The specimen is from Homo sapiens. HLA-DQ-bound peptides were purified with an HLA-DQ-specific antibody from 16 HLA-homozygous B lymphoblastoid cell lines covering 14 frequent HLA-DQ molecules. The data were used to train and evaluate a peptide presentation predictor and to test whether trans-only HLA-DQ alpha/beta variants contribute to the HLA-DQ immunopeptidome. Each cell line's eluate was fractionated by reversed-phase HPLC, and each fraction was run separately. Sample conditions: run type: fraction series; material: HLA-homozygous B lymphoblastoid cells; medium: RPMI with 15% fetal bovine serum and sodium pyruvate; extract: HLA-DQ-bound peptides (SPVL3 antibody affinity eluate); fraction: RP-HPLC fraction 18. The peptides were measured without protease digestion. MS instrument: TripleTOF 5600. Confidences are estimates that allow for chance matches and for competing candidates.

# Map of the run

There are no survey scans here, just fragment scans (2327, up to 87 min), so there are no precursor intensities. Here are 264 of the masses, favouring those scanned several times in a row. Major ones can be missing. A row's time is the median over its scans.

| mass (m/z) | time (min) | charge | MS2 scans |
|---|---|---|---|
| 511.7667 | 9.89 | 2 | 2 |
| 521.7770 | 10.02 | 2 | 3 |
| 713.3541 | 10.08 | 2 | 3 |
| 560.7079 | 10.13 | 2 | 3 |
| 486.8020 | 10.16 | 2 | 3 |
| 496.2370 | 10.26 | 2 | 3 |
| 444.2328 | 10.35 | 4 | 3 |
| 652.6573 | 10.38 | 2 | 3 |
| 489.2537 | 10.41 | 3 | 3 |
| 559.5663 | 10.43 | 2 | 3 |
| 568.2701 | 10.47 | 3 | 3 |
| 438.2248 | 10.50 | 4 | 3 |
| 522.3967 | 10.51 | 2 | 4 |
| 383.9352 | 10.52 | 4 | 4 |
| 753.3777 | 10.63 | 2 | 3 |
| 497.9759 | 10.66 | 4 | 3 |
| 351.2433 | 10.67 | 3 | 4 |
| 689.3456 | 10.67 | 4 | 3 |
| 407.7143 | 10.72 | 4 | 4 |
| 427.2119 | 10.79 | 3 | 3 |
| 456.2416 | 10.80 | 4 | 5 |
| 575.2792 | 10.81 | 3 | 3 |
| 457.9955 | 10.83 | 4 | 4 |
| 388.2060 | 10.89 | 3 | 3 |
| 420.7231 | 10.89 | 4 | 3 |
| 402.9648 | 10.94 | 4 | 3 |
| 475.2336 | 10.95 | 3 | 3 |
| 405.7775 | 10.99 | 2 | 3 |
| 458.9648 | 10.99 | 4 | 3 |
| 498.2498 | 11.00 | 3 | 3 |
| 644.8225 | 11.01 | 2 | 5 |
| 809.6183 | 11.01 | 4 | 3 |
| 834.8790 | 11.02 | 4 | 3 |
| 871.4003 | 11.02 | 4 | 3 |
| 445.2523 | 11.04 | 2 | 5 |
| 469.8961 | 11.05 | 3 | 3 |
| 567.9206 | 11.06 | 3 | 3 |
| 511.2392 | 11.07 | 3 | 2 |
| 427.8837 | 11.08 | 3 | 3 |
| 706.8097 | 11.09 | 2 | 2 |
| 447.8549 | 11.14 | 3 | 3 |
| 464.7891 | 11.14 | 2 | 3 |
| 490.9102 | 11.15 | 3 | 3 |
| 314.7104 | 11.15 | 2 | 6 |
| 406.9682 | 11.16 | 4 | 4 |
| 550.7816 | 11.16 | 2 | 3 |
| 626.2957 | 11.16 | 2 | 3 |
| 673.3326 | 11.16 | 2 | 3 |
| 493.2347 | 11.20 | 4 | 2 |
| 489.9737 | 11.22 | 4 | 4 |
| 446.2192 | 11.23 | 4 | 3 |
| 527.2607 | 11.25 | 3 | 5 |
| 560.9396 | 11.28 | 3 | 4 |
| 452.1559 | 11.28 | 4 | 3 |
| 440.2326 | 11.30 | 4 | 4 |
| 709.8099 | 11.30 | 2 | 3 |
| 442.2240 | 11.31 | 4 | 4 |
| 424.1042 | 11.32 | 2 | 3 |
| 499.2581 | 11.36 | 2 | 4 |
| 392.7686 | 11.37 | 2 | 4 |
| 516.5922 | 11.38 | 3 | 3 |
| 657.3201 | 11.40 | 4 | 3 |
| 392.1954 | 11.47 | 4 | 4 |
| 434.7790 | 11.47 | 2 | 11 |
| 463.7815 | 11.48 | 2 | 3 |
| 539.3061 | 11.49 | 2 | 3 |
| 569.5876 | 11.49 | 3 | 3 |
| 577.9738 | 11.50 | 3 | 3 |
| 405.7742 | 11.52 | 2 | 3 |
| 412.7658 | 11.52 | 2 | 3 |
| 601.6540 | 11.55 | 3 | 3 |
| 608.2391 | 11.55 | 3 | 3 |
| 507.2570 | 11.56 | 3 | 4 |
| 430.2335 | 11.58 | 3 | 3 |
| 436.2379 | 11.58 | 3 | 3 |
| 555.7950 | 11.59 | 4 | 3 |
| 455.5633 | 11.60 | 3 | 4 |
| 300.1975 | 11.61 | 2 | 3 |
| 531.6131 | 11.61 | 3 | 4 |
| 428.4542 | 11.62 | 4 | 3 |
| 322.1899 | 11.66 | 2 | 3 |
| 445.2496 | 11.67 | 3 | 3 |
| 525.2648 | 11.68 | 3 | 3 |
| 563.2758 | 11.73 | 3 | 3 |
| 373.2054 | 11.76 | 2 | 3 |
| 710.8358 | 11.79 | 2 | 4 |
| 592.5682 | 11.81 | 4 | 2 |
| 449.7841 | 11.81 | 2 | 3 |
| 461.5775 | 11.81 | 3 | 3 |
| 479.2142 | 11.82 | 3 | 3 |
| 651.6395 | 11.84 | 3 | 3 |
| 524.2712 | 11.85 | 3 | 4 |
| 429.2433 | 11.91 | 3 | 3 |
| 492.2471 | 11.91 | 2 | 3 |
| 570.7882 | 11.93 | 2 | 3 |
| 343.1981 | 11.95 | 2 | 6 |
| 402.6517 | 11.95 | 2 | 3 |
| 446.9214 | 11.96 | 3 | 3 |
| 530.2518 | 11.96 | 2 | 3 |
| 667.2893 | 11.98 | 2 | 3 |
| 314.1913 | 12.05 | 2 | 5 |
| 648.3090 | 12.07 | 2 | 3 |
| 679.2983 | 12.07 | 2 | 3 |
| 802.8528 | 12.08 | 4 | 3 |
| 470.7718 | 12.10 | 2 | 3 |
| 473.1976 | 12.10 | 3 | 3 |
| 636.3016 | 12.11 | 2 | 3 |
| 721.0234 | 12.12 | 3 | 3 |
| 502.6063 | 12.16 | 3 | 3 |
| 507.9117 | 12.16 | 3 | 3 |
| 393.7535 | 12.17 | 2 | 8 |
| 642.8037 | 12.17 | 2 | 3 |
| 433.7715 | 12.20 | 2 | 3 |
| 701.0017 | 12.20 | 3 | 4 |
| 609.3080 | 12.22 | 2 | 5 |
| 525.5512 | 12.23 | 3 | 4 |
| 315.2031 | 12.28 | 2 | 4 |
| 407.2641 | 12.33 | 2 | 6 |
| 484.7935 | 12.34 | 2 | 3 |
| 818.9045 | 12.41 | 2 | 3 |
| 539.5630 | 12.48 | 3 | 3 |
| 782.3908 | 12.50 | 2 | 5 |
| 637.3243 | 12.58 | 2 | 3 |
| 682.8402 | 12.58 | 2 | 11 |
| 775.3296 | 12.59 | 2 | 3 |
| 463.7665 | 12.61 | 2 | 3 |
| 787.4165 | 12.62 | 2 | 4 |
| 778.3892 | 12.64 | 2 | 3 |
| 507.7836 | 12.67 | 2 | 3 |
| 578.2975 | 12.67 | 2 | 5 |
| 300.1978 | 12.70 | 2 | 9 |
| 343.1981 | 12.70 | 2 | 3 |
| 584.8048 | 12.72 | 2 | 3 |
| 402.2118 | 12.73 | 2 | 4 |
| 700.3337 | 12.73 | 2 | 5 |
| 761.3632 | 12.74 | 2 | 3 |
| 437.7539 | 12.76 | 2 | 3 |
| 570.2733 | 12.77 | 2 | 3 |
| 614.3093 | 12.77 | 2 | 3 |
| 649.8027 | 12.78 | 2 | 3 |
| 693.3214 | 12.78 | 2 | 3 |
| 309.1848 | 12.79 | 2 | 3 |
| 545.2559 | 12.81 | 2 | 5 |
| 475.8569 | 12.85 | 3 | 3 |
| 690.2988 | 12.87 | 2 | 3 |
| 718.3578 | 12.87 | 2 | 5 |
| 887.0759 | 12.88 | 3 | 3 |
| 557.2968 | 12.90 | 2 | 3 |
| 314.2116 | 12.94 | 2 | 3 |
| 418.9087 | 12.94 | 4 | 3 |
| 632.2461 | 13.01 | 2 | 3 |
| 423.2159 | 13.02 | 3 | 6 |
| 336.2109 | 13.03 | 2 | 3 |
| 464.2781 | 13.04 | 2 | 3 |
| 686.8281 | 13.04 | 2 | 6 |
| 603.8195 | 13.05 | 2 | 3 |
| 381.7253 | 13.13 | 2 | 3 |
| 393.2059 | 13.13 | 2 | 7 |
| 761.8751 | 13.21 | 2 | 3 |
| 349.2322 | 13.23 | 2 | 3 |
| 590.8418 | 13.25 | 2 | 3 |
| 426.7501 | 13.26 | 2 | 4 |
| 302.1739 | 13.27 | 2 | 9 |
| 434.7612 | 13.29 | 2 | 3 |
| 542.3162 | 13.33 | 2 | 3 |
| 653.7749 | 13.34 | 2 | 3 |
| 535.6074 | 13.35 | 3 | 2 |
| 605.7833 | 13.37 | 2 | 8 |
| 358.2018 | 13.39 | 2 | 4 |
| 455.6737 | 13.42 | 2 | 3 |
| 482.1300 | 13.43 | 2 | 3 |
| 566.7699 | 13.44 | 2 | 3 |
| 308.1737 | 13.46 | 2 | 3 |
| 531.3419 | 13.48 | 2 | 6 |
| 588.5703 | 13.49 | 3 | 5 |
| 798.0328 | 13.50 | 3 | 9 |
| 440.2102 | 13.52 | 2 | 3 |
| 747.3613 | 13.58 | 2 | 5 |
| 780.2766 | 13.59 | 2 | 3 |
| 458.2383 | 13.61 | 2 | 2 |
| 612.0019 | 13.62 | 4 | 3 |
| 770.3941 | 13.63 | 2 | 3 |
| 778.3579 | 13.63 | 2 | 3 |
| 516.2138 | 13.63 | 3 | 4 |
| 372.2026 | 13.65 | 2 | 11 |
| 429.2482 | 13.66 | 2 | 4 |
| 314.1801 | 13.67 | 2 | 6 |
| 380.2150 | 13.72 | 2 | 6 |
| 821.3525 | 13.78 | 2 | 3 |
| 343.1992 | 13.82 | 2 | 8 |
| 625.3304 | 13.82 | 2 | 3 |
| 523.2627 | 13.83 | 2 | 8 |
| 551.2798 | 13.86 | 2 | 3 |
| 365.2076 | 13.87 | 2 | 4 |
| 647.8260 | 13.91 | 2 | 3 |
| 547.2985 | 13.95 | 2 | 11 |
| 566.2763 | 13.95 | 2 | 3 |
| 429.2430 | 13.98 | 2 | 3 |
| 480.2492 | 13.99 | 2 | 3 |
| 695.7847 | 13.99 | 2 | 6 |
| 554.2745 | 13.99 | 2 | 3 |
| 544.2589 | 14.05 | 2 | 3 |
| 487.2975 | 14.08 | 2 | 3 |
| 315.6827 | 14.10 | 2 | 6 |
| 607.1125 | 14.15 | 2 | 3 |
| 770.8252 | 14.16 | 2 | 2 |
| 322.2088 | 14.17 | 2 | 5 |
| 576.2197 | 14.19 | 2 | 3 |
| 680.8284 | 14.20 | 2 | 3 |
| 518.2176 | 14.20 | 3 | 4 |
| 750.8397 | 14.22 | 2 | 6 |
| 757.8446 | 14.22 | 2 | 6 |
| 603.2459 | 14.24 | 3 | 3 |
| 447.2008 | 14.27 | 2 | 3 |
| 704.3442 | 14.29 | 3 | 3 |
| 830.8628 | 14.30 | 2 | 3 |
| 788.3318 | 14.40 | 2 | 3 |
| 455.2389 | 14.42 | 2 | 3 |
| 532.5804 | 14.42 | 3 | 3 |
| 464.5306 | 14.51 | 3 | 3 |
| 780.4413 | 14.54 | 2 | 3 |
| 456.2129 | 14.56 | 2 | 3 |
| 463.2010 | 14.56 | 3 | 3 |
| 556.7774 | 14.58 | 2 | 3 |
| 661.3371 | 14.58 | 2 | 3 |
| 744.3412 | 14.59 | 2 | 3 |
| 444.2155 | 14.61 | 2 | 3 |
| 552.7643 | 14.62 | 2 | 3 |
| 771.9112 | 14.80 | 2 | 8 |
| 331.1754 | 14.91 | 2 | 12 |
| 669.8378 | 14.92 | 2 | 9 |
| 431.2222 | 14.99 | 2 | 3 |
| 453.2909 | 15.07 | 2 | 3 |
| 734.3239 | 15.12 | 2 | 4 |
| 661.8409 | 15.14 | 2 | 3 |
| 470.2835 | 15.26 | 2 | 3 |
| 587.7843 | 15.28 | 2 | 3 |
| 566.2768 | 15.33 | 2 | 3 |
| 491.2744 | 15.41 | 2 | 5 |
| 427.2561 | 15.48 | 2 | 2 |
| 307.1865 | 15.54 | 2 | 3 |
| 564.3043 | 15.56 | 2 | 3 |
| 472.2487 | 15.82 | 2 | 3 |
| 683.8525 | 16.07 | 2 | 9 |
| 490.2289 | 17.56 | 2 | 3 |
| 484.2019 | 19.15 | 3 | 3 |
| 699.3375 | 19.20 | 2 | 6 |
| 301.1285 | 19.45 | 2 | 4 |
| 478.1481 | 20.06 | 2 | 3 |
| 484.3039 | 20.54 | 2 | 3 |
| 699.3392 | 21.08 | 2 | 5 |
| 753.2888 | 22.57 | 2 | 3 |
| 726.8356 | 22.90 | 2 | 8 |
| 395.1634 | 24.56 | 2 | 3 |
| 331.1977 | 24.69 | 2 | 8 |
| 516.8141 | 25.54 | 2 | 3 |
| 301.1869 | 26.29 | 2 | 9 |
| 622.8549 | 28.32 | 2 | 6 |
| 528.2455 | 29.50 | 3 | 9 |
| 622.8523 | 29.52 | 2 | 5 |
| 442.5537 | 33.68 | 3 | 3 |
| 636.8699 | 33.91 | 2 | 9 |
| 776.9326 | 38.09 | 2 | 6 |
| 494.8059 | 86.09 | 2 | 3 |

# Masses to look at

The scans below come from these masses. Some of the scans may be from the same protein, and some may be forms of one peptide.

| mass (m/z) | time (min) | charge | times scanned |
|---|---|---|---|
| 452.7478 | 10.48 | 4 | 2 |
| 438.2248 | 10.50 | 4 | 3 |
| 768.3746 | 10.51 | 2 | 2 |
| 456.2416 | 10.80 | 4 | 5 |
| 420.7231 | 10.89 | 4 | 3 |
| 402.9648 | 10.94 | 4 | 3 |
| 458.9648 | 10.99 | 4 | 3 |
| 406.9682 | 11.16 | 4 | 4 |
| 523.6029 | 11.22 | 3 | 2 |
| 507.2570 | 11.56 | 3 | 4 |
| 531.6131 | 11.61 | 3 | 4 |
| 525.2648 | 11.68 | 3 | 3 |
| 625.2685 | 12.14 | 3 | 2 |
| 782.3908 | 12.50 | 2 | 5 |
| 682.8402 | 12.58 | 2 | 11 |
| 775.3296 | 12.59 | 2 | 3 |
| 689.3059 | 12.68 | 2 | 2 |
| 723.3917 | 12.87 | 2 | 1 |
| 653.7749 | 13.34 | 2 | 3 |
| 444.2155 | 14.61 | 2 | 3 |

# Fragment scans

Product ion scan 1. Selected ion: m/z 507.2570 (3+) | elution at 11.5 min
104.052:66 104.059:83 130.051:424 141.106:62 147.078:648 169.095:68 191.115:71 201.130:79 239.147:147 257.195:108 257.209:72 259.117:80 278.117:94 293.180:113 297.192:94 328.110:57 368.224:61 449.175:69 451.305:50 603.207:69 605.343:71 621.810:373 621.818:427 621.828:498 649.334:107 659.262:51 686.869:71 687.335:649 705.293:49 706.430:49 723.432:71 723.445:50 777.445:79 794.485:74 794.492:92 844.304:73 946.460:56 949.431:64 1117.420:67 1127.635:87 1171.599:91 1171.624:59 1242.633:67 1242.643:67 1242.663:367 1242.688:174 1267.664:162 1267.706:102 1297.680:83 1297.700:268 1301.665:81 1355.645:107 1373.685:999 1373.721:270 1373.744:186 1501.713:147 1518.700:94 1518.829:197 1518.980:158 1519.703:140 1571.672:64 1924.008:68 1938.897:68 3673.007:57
Assignment: APKKQIQFADDMQ - fairly high
From: S-adenosylhomocysteine hydrolase-like protein 1 (AHCYL1, O43865)
Interpreted peaks:
m/z 147.078: y1
m/z 278.117: y2
m/z 169.095: b2
m/z 297.192: b3
m/z 794.485: b7
m/z 1127.635: b10
m/z 1242.643: b11
m/z 621.828: b11²⁺
m/z 1373.685: b12
m/z 687.335: b12²⁺
m/z 130.051: y1-NH3
m/z 723.445: internal PKKQIQ
m/z 104.052: Imm-M

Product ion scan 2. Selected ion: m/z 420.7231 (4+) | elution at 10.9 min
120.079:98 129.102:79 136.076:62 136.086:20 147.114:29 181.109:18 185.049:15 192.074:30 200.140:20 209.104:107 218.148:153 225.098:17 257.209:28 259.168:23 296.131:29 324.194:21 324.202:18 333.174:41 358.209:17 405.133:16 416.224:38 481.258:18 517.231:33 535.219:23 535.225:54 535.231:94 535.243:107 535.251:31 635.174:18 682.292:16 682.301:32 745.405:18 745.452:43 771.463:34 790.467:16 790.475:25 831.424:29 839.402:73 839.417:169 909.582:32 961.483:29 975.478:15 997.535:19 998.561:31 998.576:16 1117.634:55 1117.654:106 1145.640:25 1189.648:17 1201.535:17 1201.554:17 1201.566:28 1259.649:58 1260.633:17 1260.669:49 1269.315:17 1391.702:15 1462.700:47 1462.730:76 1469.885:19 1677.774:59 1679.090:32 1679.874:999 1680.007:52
Assignment: AHSGKIKIYFDSDAK - high
From: Mucolipin-2 (MCOLN2, Q8IZK6)
Interpreted peaks:
m/z 147.114: y1
m/z 218.148: y2
m/z 333.174: y3
m/z 535.231: y5
m/z 682.301: y6
m/z 209.104: b2
m/z 296.131: b3
m/z 481.258: b5
m/z 998.576: b9
m/z 1145.640: b10
m/z 1260.669: b11
m/z 1462.730: b13
m/z 129.102: y1-H2O
m/z 200.140: y2-H2O
m/z 517.231: y5-H2O
m/z 181.109: a2
m/z 1117.654: a10
m/z 416.224: precursor-H2O⁴⁺
m/z 1679.874: precursor
m/z 120.079: Imm-F
m/z 136.076: Imm-Y

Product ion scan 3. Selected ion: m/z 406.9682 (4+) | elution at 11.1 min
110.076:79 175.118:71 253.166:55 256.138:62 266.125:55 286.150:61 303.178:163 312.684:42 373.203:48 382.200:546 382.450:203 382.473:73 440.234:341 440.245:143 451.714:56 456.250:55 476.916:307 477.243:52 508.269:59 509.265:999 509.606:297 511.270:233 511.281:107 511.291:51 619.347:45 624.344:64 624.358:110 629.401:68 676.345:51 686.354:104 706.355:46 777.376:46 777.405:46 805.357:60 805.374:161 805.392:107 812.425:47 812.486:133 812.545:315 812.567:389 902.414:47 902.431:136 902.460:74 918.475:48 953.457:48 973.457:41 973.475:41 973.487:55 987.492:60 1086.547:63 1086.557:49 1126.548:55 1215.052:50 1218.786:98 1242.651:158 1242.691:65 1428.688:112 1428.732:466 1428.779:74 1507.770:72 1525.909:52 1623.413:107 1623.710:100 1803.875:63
Assignment: VPGEIRGYELAHQR - high
From: Glutathione hydrolase 1 proenzyme (GGT1, P19440) (or a close relative)
Interpreted peaks:
m/z 175.118: y1
m/z 303.178: y2
m/z 440.234: y3
m/z 511.270: y4
m/z 256.138: y4²⁺
m/z 624.358: y5
m/z 312.684: y5²⁺
m/z 973.487: y8
m/z 1242.651: y10
m/z 686.354: y11²⁺
m/z 1428.732: y12
m/z 476.916: y12³⁺
m/z 509.265: y13³⁺
m/z 382.200: y13⁴⁺
m/z 286.150: y2-NH3
m/z 706.355: y12-NH3²⁺
m/z 1507.770: y13-H2O
m/z 266.125: internal HQ
m/z 382.450: y13⁴⁺ M+1

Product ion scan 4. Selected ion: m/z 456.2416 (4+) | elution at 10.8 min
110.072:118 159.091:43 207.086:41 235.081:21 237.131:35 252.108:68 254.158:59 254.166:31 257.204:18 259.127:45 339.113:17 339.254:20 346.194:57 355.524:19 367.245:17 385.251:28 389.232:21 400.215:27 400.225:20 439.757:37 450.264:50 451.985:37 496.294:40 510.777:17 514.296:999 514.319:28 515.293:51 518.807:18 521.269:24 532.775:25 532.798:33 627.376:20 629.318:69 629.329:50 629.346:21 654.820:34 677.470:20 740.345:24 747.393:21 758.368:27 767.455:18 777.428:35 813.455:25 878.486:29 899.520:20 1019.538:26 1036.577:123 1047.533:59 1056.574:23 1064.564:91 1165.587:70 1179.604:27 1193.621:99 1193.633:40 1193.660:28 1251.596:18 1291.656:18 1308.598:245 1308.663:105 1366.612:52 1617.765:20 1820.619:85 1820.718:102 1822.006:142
Assignment: HNIKRTQWEDPRLE - fairly high
From: E3 ubiquitin-protein ligase NEDD4 (NEDD4, P46934)
Interpreted peaks:
m/z 514.296: y4
m/z 629.329: y5
m/z 758.368: y6
m/z 252.108: b2
m/z 878.486: b7
m/z 439.757: b7²⁺
m/z 1064.564: b8
m/z 532.798: b8²⁺
m/z 355.524: b8³⁺
m/z 1193.621: b9
m/z 1308.663: b10
m/z 654.820: b10²⁺
m/z 521.269: b12³⁺
m/z 400.215: y3-NH3
m/z 496.294: y4-H2O
m/z 740.345: y6-H2O
m/z 235.081: b2-NH3
m/z 1047.533: b8-NH3
m/z 1036.577: a8
m/z 451.985: precursor-NH3⁴⁺
m/z 254.158: internal PR
m/z 367.245: internal PRL
m/z 110.072: Imm-H
m/z 159.091: Imm-W

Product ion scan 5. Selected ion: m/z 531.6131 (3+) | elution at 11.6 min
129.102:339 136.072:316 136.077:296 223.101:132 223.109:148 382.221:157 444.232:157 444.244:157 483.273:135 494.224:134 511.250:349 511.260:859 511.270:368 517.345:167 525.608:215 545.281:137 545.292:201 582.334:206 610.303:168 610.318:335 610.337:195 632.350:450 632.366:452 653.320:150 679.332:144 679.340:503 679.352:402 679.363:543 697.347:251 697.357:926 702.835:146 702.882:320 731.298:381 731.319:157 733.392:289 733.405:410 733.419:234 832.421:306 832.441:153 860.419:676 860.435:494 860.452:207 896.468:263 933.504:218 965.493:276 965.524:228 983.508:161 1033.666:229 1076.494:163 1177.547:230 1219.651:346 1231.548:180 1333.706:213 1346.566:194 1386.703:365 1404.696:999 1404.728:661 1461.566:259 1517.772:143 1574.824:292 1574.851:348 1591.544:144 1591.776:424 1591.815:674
Assignment: RPQEVSYTDTKVIG - high
From: Glycogen synthase kinase-3 beta (GSK3B, P49841)
Interpreted peaks:
m/z 632.366: y6
m/z 733.405: y7
m/z 896.468: y8
m/z 983.508: y9
m/z 382.221: b3
m/z 511.260: b4
m/z 610.337: b5
m/z 697.357: b6
m/z 860.419: b7
m/z 1076.494: b9
m/z 1177.547: b10
m/z 653.320: b11²⁺
m/z 1404.696: b12
m/z 1517.772: b13
m/z 965.493: y9-H2O
m/z 494.224: b4-NH3
m/z 679.352: b6-H2O
m/z 1386.703: b12-H2O
m/z 582.334: a5
m/z 832.421: a7
m/z 525.608: precursor-H2O³⁺
m/z 444.244: internal DTKV
m/z 136.077: Imm-Y

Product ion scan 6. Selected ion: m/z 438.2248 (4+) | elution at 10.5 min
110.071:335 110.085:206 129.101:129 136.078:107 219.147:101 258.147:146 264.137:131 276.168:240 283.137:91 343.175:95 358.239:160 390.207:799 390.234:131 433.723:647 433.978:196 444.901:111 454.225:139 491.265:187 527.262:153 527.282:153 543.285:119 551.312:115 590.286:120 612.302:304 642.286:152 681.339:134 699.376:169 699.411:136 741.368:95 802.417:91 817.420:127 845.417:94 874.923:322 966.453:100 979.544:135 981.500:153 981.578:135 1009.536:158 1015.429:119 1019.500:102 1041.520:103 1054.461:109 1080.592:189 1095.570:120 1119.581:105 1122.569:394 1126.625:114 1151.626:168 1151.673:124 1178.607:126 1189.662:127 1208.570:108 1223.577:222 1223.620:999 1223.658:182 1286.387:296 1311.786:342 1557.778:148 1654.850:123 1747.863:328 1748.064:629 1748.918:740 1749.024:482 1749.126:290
Assignment: TREGVRYFVDHNTR - high
From: NEDD4-like E3 ubiquitin-protein ligase WWP1 (WWP1, Q9H0M0)
Interpreted peaks:
m/z 276.168: y2
m/z 390.207: y3
m/z 527.262: y4
m/z 264.137: y4²⁺
m/z 642.286: y5
m/z 741.368: y6
m/z 543.285: b5
m/z 699.376: b6
m/z 1009.536: b8
m/z 1223.620: b10
m/z 612.302: b10²⁺
m/z 454.225: b11³⁺
m/z 845.417: b7-NH3
m/z 1557.778: b13-H2O
m/z 433.723: precursor-H2O⁴⁺
m/z 110.071: Imm-H
m/z 136.078: Imm-Y
m/z 433.978: precursor-H2O⁴⁺ M+1

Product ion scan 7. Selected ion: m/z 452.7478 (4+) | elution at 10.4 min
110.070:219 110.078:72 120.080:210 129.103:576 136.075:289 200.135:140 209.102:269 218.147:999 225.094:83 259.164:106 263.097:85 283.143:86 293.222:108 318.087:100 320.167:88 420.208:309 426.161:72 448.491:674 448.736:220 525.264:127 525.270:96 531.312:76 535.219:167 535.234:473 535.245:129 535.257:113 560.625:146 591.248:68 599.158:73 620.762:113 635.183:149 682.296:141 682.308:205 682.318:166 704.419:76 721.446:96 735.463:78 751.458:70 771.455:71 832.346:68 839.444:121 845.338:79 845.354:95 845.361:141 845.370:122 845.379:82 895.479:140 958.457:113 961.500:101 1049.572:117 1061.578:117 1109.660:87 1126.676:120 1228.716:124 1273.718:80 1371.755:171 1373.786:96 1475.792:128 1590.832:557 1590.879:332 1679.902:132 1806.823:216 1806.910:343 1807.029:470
Compared with scan 2, the neutral mass is about 128.10 Da heavier. Shared peaks include scan 2's y2, y5 and y6. Moved by the same mass: scan 2's b9 to 1126.676 (b10 here), b10 to 1273.718 (b11 here), b13 to 1590.832 (b14 here).
Assignment: KAHSGKIKIYFDSDAK - high
From: Mucolipin-2 (MCOLN2, Q8IZK6)
Interpreted peaks:
m/z 218.147: y2
m/z 420.208: y4
m/z 535.234: y5
m/z 682.308: y6
m/z 845.370: y7
m/z 958.457: y8
m/z 1679.902: y15
m/z 560.625: y15³⁺
m/z 1126.676: b10
m/z 1273.718: b11
m/z 1475.792: b13
m/z 1590.832: b14
m/z 129.103: y1-H2O
m/z 535.257: y9-NH3²⁺
m/z 320.167: b3-NH3
m/z 704.419: b7-H2O
m/z 1109.660: b10-NH3
m/z 1371.755: b12-NH3
m/z 448.491: precursor-NH3⁴⁺
m/z 209.102: internal AH
m/z 110.070: Imm-H
m/z 120.080: Imm-F
m/z 136.075: Imm-Y

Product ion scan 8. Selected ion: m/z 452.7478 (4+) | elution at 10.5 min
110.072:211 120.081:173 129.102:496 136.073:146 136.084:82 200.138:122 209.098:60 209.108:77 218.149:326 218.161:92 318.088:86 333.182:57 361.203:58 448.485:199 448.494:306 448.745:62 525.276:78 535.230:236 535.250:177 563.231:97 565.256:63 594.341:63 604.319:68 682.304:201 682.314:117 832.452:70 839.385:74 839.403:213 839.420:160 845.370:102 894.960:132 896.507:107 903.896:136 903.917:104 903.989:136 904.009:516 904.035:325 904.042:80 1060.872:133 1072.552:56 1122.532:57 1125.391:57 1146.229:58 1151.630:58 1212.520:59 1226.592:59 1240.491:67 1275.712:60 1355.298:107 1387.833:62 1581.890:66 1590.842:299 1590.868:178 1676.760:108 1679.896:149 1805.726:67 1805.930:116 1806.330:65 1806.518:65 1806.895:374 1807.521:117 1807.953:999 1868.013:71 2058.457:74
The same precursor as scan 7 and at about the same time. The peaks in common include scan 7's b14, y2, y5, y6, y7 and y15.
Assignment: KAHSGKIKIYFDSDAK - fairly high
From: Mucolipin-2 (MCOLN2, Q8IZK6)
Interpreted peaks:
m/z 218.149: y2
m/z 333.182: y3
m/z 535.230: y5
m/z 682.304: y6
m/z 845.370: y7
m/z 1679.896: y15
m/z 200.138: b2
m/z 1590.842: b14
m/z 129.102: y1-H2O
m/z 448.494: precursor-NH3⁴⁺
m/z 110.072: Imm-H
m/z 120.081: Imm-F
m/z 136.073: Imm-Y
m/z 448.745: precursor-NH3⁴⁺ M+1

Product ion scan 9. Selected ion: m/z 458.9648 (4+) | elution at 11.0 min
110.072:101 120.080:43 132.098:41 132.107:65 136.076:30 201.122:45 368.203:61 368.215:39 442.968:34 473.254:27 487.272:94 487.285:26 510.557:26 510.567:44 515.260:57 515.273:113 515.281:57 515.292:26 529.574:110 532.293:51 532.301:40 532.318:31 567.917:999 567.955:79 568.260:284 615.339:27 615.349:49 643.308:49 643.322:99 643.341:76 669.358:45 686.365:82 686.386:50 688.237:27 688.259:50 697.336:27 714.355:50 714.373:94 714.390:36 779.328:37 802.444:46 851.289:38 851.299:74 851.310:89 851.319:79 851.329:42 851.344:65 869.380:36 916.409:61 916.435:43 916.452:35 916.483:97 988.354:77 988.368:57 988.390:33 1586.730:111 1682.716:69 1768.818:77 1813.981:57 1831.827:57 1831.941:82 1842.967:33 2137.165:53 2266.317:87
Assignment: RPGGFQAHYRDEDGDL - high
From: Sequestosome-1 (SQSTM1, Q13501)
Interpreted peaks:
m/z 368.203: b4
m/z 515.273: b5
m/z 643.322: b6
m/z 714.373: b7
m/z 643.308: b11²⁺
m/z 510.567: b13³⁺
m/z 529.574: b14³⁺
m/z 567.917: b15³⁺
m/z 697.336: b7-NH3
m/z 615.339: a6
m/z 110.072: Imm-H
m/z 120.080: Imm-F
m/z 136.076: Imm-Y

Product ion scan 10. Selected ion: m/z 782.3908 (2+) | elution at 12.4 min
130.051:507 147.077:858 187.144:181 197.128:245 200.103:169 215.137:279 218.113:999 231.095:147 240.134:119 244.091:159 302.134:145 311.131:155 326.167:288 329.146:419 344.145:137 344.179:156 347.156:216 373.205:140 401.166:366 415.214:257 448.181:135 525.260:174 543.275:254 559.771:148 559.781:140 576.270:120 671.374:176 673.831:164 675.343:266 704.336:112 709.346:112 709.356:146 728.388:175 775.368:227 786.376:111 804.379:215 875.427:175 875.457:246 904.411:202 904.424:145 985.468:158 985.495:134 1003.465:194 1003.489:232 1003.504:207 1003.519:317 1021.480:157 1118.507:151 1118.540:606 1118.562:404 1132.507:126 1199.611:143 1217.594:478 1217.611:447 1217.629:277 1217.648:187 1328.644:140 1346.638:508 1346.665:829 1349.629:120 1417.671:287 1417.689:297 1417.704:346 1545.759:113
Assignment: LTEAQKGFQDVEAQ - high
From: Bone marrow stromal antigen 2 (BST2, Q10589)
Interpreted peaks:
m/z 147.077: y1
m/z 218.113: y2
m/z 347.156: y3
m/z 1021.480: y9
m/z 1349.629: y12
m/z 215.137: b2
m/z 344.179: b3
m/z 415.214: b4
m/z 543.275: b5
m/z 671.374: b6
m/z 728.388: b7
m/z 875.457: b8
m/z 1003.519: b9
m/z 1118.540: b10
m/z 559.781: b10²⁺
m/z 1217.611: b11
m/z 1346.665: b12
m/z 673.831: b12²⁺
m/z 1417.689: b13
m/z 709.356: b13²⁺
m/z 130.051: y1-NH3
m/z 200.103: y2-H2O
m/z 329.146: y3-H2O
m/z 1003.489: y9-H2O
m/z 1132.507: y10-NH3
m/z 197.128: b2-H2O
m/z 326.167: b3-H2O
m/z 525.260: b5-H2O
m/z 985.495: b9-H2O
m/z 1199.611: b11-H2O
m/z 1328.644: b12-H2O
m/z 187.144: a2
m/z 231.095: internal TE
m/z 244.091: internal QD
m/z 302.134: internal TEA
m/z 344.145: internal DVE
m/z 448.181: internal GFQD

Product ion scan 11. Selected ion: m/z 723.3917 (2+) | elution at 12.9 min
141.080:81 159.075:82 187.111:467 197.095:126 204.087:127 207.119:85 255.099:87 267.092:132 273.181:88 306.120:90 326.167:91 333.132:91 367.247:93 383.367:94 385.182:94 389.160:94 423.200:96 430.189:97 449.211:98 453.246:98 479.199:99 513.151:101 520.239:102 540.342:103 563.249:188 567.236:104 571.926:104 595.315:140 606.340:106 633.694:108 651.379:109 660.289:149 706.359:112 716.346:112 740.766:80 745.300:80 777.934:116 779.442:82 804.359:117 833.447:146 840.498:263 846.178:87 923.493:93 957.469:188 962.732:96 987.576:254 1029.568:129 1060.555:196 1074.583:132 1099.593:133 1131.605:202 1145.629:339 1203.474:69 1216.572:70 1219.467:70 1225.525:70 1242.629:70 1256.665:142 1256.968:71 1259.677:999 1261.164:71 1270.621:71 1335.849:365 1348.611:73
Assignment: KVIQAQTAFSANPA - fairly high
From: Syntenin-1 (SDCBP, O00560)
Interpreted peaks:
m/z 187.111: y2
m/z 540.342: b5
m/z 840.498: b8
m/z 987.576: b9
m/z 1074.583: b10
m/z 1145.629: b11
m/z 1259.677: b12
m/z 660.289: y7-NH3
m/z 651.379: b6-NH3
m/z 1242.629: b12-NH3

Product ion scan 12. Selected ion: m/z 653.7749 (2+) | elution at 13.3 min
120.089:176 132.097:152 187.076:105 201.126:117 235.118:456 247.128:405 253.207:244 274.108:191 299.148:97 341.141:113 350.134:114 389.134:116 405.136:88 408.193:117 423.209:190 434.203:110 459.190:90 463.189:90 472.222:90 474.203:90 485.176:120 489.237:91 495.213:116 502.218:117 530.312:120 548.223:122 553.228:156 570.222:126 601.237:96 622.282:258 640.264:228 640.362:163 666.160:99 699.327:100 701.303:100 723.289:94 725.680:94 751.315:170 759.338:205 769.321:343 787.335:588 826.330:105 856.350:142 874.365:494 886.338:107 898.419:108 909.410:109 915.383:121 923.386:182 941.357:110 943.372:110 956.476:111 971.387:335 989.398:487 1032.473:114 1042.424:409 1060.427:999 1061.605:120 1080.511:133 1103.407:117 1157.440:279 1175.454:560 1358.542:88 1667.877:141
Assignment: HPSSSGSFSDADL - high
From: CD99 antigen (CD99, P14209)
Interpreted peaks:
m/z 247.128: y2
m/z 235.118: b2
m/z 640.264: b7
m/z 787.335: b8
m/z 874.365: b9
m/z 989.398: b10
m/z 1060.427: b11
m/z 1175.454: b12
m/z 769.321: b8-H2O
m/z 856.350: b9-H2O
m/z 971.387: b10-H2O
m/z 1042.424: b11-H2O
m/z 1157.440: b12-H2O
m/z 759.338: a8
m/z 350.134: internal FSD

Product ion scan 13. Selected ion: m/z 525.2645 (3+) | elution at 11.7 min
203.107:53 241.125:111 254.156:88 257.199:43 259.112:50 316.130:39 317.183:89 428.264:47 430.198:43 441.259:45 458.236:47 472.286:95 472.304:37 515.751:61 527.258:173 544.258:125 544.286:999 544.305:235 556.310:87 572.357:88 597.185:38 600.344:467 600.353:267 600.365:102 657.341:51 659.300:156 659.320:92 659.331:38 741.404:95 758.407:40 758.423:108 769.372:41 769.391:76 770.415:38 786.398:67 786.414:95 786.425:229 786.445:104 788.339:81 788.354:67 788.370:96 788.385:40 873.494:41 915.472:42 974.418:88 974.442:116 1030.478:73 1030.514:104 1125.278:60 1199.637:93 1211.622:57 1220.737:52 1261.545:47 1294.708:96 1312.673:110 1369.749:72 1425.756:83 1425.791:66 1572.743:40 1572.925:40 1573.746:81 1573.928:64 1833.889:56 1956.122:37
Assignment: TRITQWEDPRSQG - fairly high
From: E3 ubiquitin-protein ligase Itchy homolog (ITCH, Q96J02)
Interpreted peaks:
m/z 544.286: y5
m/z 659.320: y6
m/z 788.354: y7
m/z 974.442: y8
m/z 472.286: b4
m/z 600.344: b5
m/z 786.425: b6
m/z 915.472: b7
m/z 458.236: b7²⁺
m/z 1030.478: b8
m/z 515.751: b8²⁺
m/z 430.198: y4-NH3
m/z 527.258: y5-NH3
m/z 241.125: b2-NH3
m/z 769.391: b6-NH3
m/z 316.130: internal WE

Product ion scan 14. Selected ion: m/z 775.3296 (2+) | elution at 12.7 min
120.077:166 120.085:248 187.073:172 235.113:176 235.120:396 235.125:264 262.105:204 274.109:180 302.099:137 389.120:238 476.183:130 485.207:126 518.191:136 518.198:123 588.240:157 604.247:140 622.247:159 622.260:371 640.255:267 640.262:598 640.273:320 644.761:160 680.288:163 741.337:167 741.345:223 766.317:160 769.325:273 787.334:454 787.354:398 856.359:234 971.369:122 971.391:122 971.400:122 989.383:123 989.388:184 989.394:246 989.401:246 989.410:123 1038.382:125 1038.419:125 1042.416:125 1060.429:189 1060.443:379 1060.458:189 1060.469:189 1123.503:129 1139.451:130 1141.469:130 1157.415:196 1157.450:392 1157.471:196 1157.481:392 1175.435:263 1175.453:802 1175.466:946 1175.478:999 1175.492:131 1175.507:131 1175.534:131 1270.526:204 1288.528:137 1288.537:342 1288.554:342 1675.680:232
Against scan 12, the neutral mass is about 243.11 Da heavier. The peaks in common include scan 12's b2, b7, b8, b10, b11 and b12.
Assignment: HPSSSGSFSDADLADG - high
From: CD99 antigen (CD99, P14209)
Interpreted peaks:
m/z 262.105: y3
m/z 1141.469: y12
m/z 235.120: b2
m/z 640.273: b7
m/z 787.334: b8
m/z 989.394: b10
m/z 1060.429: b11
m/z 1175.466: b12
m/z 588.240: b12²⁺
m/z 1288.537: b13
m/z 680.288: b14²⁺
m/z 622.260: b7-H2O
m/z 769.325: b8-H2O
m/z 856.359: b9-H2O
m/z 971.391: b10-H2O
m/z 1042.416: b11-H2O
m/z 1157.450: b12-H2O
m/z 1270.526: b13-H2O
m/z 766.317: precursor-H2O²⁺
m/z 302.099: internal DAD

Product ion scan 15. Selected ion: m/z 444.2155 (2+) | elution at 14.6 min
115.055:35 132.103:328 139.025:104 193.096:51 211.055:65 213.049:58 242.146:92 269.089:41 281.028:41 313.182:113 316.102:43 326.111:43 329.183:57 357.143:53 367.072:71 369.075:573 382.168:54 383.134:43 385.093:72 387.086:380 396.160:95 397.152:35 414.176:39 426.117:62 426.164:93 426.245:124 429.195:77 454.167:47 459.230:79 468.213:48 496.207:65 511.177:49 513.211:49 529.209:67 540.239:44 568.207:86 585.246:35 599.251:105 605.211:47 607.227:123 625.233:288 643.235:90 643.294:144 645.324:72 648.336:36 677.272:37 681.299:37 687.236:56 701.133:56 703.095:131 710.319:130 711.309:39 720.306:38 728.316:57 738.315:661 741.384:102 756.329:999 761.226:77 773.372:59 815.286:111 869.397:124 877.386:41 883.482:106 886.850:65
Assignment: GGGAGGGDGGIL - fairly high
From: Keratin, type I cytoskeletal 9 (KRT9, P35527) (or a close relative), a common contaminant
Interpreted peaks:
m/z 132.103: y1
m/z 645.324: y8
m/z 773.372: y10
m/z 414.176: b7
m/z 529.209: b8
m/z 643.235: b10
m/z 756.329: b11
m/z 396.160: b7-H2O
m/z 568.207: b9-H2O
m/z 625.233: b10-H2O
m/z 738.315: b11-H2O

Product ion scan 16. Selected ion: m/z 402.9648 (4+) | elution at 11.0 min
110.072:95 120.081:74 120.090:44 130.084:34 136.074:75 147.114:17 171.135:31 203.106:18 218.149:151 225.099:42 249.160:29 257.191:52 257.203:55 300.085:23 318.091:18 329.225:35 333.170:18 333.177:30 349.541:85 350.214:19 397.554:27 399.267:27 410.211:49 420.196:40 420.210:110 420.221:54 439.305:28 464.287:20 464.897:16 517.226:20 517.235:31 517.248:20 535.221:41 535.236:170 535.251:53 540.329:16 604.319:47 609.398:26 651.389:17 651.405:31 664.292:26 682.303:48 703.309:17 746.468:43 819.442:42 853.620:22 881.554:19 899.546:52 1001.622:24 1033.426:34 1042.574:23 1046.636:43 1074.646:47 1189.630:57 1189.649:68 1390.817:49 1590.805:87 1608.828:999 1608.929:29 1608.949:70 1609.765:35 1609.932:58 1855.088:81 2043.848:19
Relative to scan 2, the neutral mass is about 71.03 Da lighter. Recurring here: scan 2's y1, y2, y3, y5 and y6. Shifted by that mass: that scan's b3 to 225.099 (b2 here), b11 to 1189.630 (b10 here).
Assignment: HSGKIKIYFDSDAK - high
From: Mucolipin-2 (MCOLN2, Q8IZK6)
Interpreted peaks:
m/z 147.114: y1
m/z 218.149: y2
m/z 333.177: y3
m/z 420.210: y4
m/z 535.236: y5
m/z 682.303: y6
m/z 225.099: b2
m/z 410.211: b4
m/z 651.389: b6
m/z 1189.630: b10
m/z 130.084: y1-NH3
m/z 517.226: y5-H2O
m/z 664.292: y6-H2O
m/z 746.468: b7-H2O
m/z 1608.828: precursor
m/z 300.085: internal DSD-H2O
m/z 318.091: internal DSD
m/z 110.072: Imm-H
m/z 120.081: Imm-F
m/z 136.074: Imm-Y

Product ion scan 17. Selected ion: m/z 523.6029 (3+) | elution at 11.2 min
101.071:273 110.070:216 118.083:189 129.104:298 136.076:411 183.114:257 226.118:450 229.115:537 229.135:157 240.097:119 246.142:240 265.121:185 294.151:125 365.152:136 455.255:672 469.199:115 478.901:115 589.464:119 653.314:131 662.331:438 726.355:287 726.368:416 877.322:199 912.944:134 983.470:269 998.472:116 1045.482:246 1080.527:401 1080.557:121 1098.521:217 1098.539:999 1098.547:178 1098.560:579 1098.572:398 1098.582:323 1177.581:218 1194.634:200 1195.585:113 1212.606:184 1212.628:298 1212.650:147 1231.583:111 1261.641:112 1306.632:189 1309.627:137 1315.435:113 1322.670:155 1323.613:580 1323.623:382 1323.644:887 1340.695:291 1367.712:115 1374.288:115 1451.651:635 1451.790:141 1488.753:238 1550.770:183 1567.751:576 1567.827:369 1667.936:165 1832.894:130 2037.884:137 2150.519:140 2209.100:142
Assignment: KIKAYYEDSPQQV - fairly high
From: Complement C3 (C3, Q2UVX4, Bos taurus), a common contaminant
Interpreted peaks:
m/z 246.142: y2
m/z 1098.547: b9
m/z 1195.585: b10
m/z 1323.644: b11
m/z 662.331: b11²⁺
m/z 726.368: b12²⁺
m/z 229.115: y2-NH3
m/z 1309.627: y11-H2O
m/z 1080.527: b9-H2O
m/z 1177.581: b10-H2O
m/z 1306.632: b11-NH3
m/z 653.314: b11-H2O²⁺
m/z 101.071: Imm-Q
m/z 136.076: Imm-Y

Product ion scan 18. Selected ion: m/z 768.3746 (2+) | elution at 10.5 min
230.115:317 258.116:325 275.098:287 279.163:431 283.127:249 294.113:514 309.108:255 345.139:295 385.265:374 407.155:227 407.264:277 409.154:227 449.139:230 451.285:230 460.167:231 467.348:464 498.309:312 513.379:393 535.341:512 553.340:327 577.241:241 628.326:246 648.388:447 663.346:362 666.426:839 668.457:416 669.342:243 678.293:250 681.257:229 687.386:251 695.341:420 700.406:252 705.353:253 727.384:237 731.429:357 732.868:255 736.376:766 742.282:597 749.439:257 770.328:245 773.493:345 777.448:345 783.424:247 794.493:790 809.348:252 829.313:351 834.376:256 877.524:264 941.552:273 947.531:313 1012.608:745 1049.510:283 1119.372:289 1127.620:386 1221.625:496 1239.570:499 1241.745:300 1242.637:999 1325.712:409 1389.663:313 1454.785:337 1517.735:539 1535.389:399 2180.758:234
Relative to scan 1, this peptide measures about 15.99 Da heavier. Recurring here: scan 1's b7, b10 and b11. Shifted by that mass, divided by the ion's charge: that scan's b12 to 1389.663, b12²⁺ to 695.341.
Assignment: APKKQIQFADDM(+15.99)Q - high
From: S-adenosylhomocysteine hydrolase-like protein 1 (AHCYL1, O43865)
Interpreted peaks:
m/z 294.113: y2
m/z 742.282: y6
m/z 1239.570: y10
m/z 732.868: y12²⁺
m/z 553.340: b5
m/z 666.426: b6
m/z 794.493: b7
m/z 941.552: b8
m/z 1012.608: b9
m/z 1127.620: b10
m/z 1242.637: b11
m/z 1389.663: b12
m/z 695.341: b12²⁺
m/z 230.115: y2-CH4SO
m/z 345.139: y3-CH4SO
m/z 460.167: y4-CH4SO
m/z 535.341: b5-H2O
m/z 777.448: b7-NH3
m/z 736.376: precursor-CH4SO²⁺

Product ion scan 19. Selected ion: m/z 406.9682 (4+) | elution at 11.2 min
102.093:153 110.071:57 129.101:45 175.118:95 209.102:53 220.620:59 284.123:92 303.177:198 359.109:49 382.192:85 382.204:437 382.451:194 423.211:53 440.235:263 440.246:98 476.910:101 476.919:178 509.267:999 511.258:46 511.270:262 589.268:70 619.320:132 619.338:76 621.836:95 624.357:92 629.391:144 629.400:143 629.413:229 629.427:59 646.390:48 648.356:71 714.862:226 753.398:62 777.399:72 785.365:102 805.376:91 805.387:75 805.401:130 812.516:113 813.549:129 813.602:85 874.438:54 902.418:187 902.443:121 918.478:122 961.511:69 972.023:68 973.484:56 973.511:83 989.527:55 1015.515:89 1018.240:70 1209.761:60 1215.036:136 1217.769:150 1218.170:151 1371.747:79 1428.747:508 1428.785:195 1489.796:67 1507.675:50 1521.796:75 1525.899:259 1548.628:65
The same precursor as scan 3 and at about the same time. Recurring here: scan 3's y3, y4, y5, y8, y12, y12³⁺, y13³⁺ and y13⁴⁺.
Assignment: VPGEIRGYELAHQR - high
From: Glutathione hydrolase 1 proenzyme (GGT1, P19440) (or a close relative)
Interpreted peaks:
m/z 175.118: y1
m/z 303.177: y2
m/z 440.235: y3
m/z 220.620: y3²⁺
m/z 511.270: y4
m/z 624.357: y5
m/z 753.398: y6
m/z 973.484: y8
m/z 621.836: y10²⁺
m/z 1428.747: y12
m/z 714.862: y12²⁺
m/z 476.919: y12³⁺
m/z 509.267: y13³⁺
m/z 382.204: y13⁴⁺
m/z 423.211: y3-NH3
m/z 284.123: internal PGE
m/z 110.071: Imm-H
m/z 382.451: y13⁴⁺ M+1

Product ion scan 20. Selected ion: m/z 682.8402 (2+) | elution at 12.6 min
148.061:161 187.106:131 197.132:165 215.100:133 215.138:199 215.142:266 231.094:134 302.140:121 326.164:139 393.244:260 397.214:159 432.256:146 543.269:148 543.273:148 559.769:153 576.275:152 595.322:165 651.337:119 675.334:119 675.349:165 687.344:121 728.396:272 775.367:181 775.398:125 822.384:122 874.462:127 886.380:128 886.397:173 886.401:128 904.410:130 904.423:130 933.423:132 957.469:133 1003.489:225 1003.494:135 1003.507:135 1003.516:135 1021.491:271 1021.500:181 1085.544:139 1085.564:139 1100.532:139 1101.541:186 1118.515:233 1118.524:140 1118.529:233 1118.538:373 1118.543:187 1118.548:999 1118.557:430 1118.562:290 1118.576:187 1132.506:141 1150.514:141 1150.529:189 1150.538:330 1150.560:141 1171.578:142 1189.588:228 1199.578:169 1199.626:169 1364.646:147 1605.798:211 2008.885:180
Compared with scan 10, the neutral mass is about 199.10 Da lighter. Shared peaks include that scan's b2, b5, b7, b9, b10 and b10²⁺. Shifted by that mass: that scan's y9 to 822.384 (y7 here), y12 to 1150.538 (y10 here).
Assignment: LTEAQKGFQDVE - high
From: Bone marrow stromal antigen 2 (BST2, Q10589)
Interpreted peaks:
m/z 148.061: y1
m/z 822.384: y7
m/z 1021.491: y9
m/z 1150.538: y10
m/z 215.138: b2
m/z 543.273: b5
m/z 728.396: b7
m/z 1003.516: b9
m/z 1118.548: b10
m/z 559.769: b10²⁺
m/z 933.423: y8-NH3
m/z 1003.489: y9-H2O
m/z 1132.506: y10-H2O
m/z 197.132: b2-H2O
m/z 397.214: b4-H2O
m/z 1100.532: b10-H2O
m/z 1101.541: b10-NH3
m/z 1199.626: b11-H2O

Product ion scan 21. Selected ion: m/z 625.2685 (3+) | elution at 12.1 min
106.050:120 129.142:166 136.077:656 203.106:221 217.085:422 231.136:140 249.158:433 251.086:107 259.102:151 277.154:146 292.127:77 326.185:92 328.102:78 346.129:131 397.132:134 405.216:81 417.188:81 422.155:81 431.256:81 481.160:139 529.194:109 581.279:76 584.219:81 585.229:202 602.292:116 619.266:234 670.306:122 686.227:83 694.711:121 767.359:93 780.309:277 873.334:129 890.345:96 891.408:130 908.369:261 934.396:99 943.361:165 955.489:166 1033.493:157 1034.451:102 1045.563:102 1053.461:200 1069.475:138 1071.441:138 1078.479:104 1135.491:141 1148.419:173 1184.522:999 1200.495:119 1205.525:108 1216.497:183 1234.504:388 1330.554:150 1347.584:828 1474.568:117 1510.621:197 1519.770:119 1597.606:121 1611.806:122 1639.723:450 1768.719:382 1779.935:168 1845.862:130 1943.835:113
Assignment: LYQSKGYNDDYYEES - high
From: Emerin (EMD, P50402)
Interpreted peaks:
m/z 106.050: y1
m/z 1597.606: y13
m/z 277.154: b2
m/z 405.216: b3
m/z 1069.475: b9
m/z 1184.522: b10
m/z 1347.584: b11
m/z 1510.621: b12
m/z 1639.723: b13
m/z 1768.719: b14
m/z 217.085: y2-H2O
m/z 346.129: y3-H2O
m/z 1330.554: b11-NH3
m/z 249.158: a2
m/z 619.266: precursor-H2O³⁺
m/z 292.127: internal YQ
m/z 422.155: internal YEE
m/z 136.077: Imm-Y

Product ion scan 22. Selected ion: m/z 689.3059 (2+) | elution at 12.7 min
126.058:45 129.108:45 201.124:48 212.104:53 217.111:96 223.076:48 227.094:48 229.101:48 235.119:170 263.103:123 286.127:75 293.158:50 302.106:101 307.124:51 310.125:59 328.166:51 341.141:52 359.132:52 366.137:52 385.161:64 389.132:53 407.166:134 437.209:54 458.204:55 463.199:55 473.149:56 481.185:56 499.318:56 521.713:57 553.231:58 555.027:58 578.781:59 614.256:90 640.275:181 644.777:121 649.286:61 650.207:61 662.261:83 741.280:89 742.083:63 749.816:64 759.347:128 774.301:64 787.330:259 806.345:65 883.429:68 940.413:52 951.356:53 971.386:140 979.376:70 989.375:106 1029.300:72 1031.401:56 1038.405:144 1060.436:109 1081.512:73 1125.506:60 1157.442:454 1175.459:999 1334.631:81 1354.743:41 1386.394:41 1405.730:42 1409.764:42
Against scan 12, the neutral mass is about 71.06 Da heavier. Shared peaks include that scan's b2, b7, b8, b11 and b12.
Assignment: HPSSSGSFSDADLA - high
From: CD99 antigen (CD99, P14209)
Interpreted peaks:
m/z 235.119: b2
m/z 553.231: b6
m/z 640.275: b7
m/z 787.330: b8
m/z 1060.436: b11
m/z 1175.459: b12
m/z 644.777: b13²⁺
m/z 217.111: b2-H2O
m/z 385.161: b8-H2O²⁺
m/z 971.386: b10-H2O
m/z 521.713: b11-H2O²⁺
m/z 1157.442: b12-H2O
m/z 759.347: a8
m/z 389.132: internal SDAD

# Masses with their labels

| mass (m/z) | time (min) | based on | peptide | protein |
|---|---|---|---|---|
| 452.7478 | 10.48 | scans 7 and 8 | KAHSGKIKIYFDSDAK | MCOLN2 |
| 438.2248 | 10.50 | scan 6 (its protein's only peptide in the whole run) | TREGVRYFVDHNTR | WWP1 (rests on one peptide) |
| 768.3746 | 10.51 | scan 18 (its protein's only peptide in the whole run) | APKKQIQFADDM(+15.99)Q | AHCYL1 (rests on one peptide) |
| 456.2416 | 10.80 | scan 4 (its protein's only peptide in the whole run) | HNIKRTQWEDPRLE | NEDD4 (rests on one peptide) |
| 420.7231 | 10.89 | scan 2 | AHSGKIKIYFDSDAK | MCOLN2 |
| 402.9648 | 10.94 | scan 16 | HSGKIKIYFDSDAK | MCOLN2 |
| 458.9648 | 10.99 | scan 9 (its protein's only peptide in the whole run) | RPGGFQAHYRDEDGDL | SQSTM1 (rests on one peptide) |
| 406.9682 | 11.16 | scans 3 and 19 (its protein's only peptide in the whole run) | VPGEIRGYELAHQR | GGT1 (or a close relative) (rests on one peptide) |
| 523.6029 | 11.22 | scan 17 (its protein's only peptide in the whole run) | KIKAYYEDSPQQV | C3 of Bos taurus, a contaminant (rests on one peptide) |
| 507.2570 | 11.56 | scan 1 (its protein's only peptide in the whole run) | APKKQIQFADDMQ | AHCYL1 (rests on one peptide) |
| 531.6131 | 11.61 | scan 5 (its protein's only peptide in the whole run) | RPQEVSYTDTKVIG | GSK3B (rests on one peptide) |
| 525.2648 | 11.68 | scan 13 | TRITQWEDPRSQG | ITCH |
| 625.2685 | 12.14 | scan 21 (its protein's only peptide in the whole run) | LYQSKGYNDDYYEES | EMD (rests on one peptide) |
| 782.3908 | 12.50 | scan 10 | LTEAQKGFQDVEAQ | BST2 |
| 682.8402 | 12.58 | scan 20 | LTEAQKGFQDVE | BST2 |
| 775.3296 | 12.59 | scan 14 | HPSSSGSFSDADLADG | CD99 |
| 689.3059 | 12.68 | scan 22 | HPSSSGSFSDADLA | CD99 |
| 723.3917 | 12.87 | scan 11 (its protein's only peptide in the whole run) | KVIQAQTAFSANPA | SDCBP (rests on one peptide) |
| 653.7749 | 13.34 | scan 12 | HPSSSGSFSDADL | CD99 |
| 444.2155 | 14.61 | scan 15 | GGGAGGGDGGIL | KRT9 (or a close relative), a contaminant |

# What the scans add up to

- Scans 2, 7, 8 and 16: 3 peptides of Mucolipin-2 (MCOLN2, Q8IZK6). These scans cover residues 255-270 of its 566 residues.
- Scans 10 and 20: 2 peptides of Bone marrow stromal antigen 2 (BST2, Q10589). These scans cover residues 74-87 of its 180 residues.
- Scans 12, 14 and 22: 3 peptides of CD99 antigen (CD99, P14209). These scans cover residues 83-98 of its 185 residues.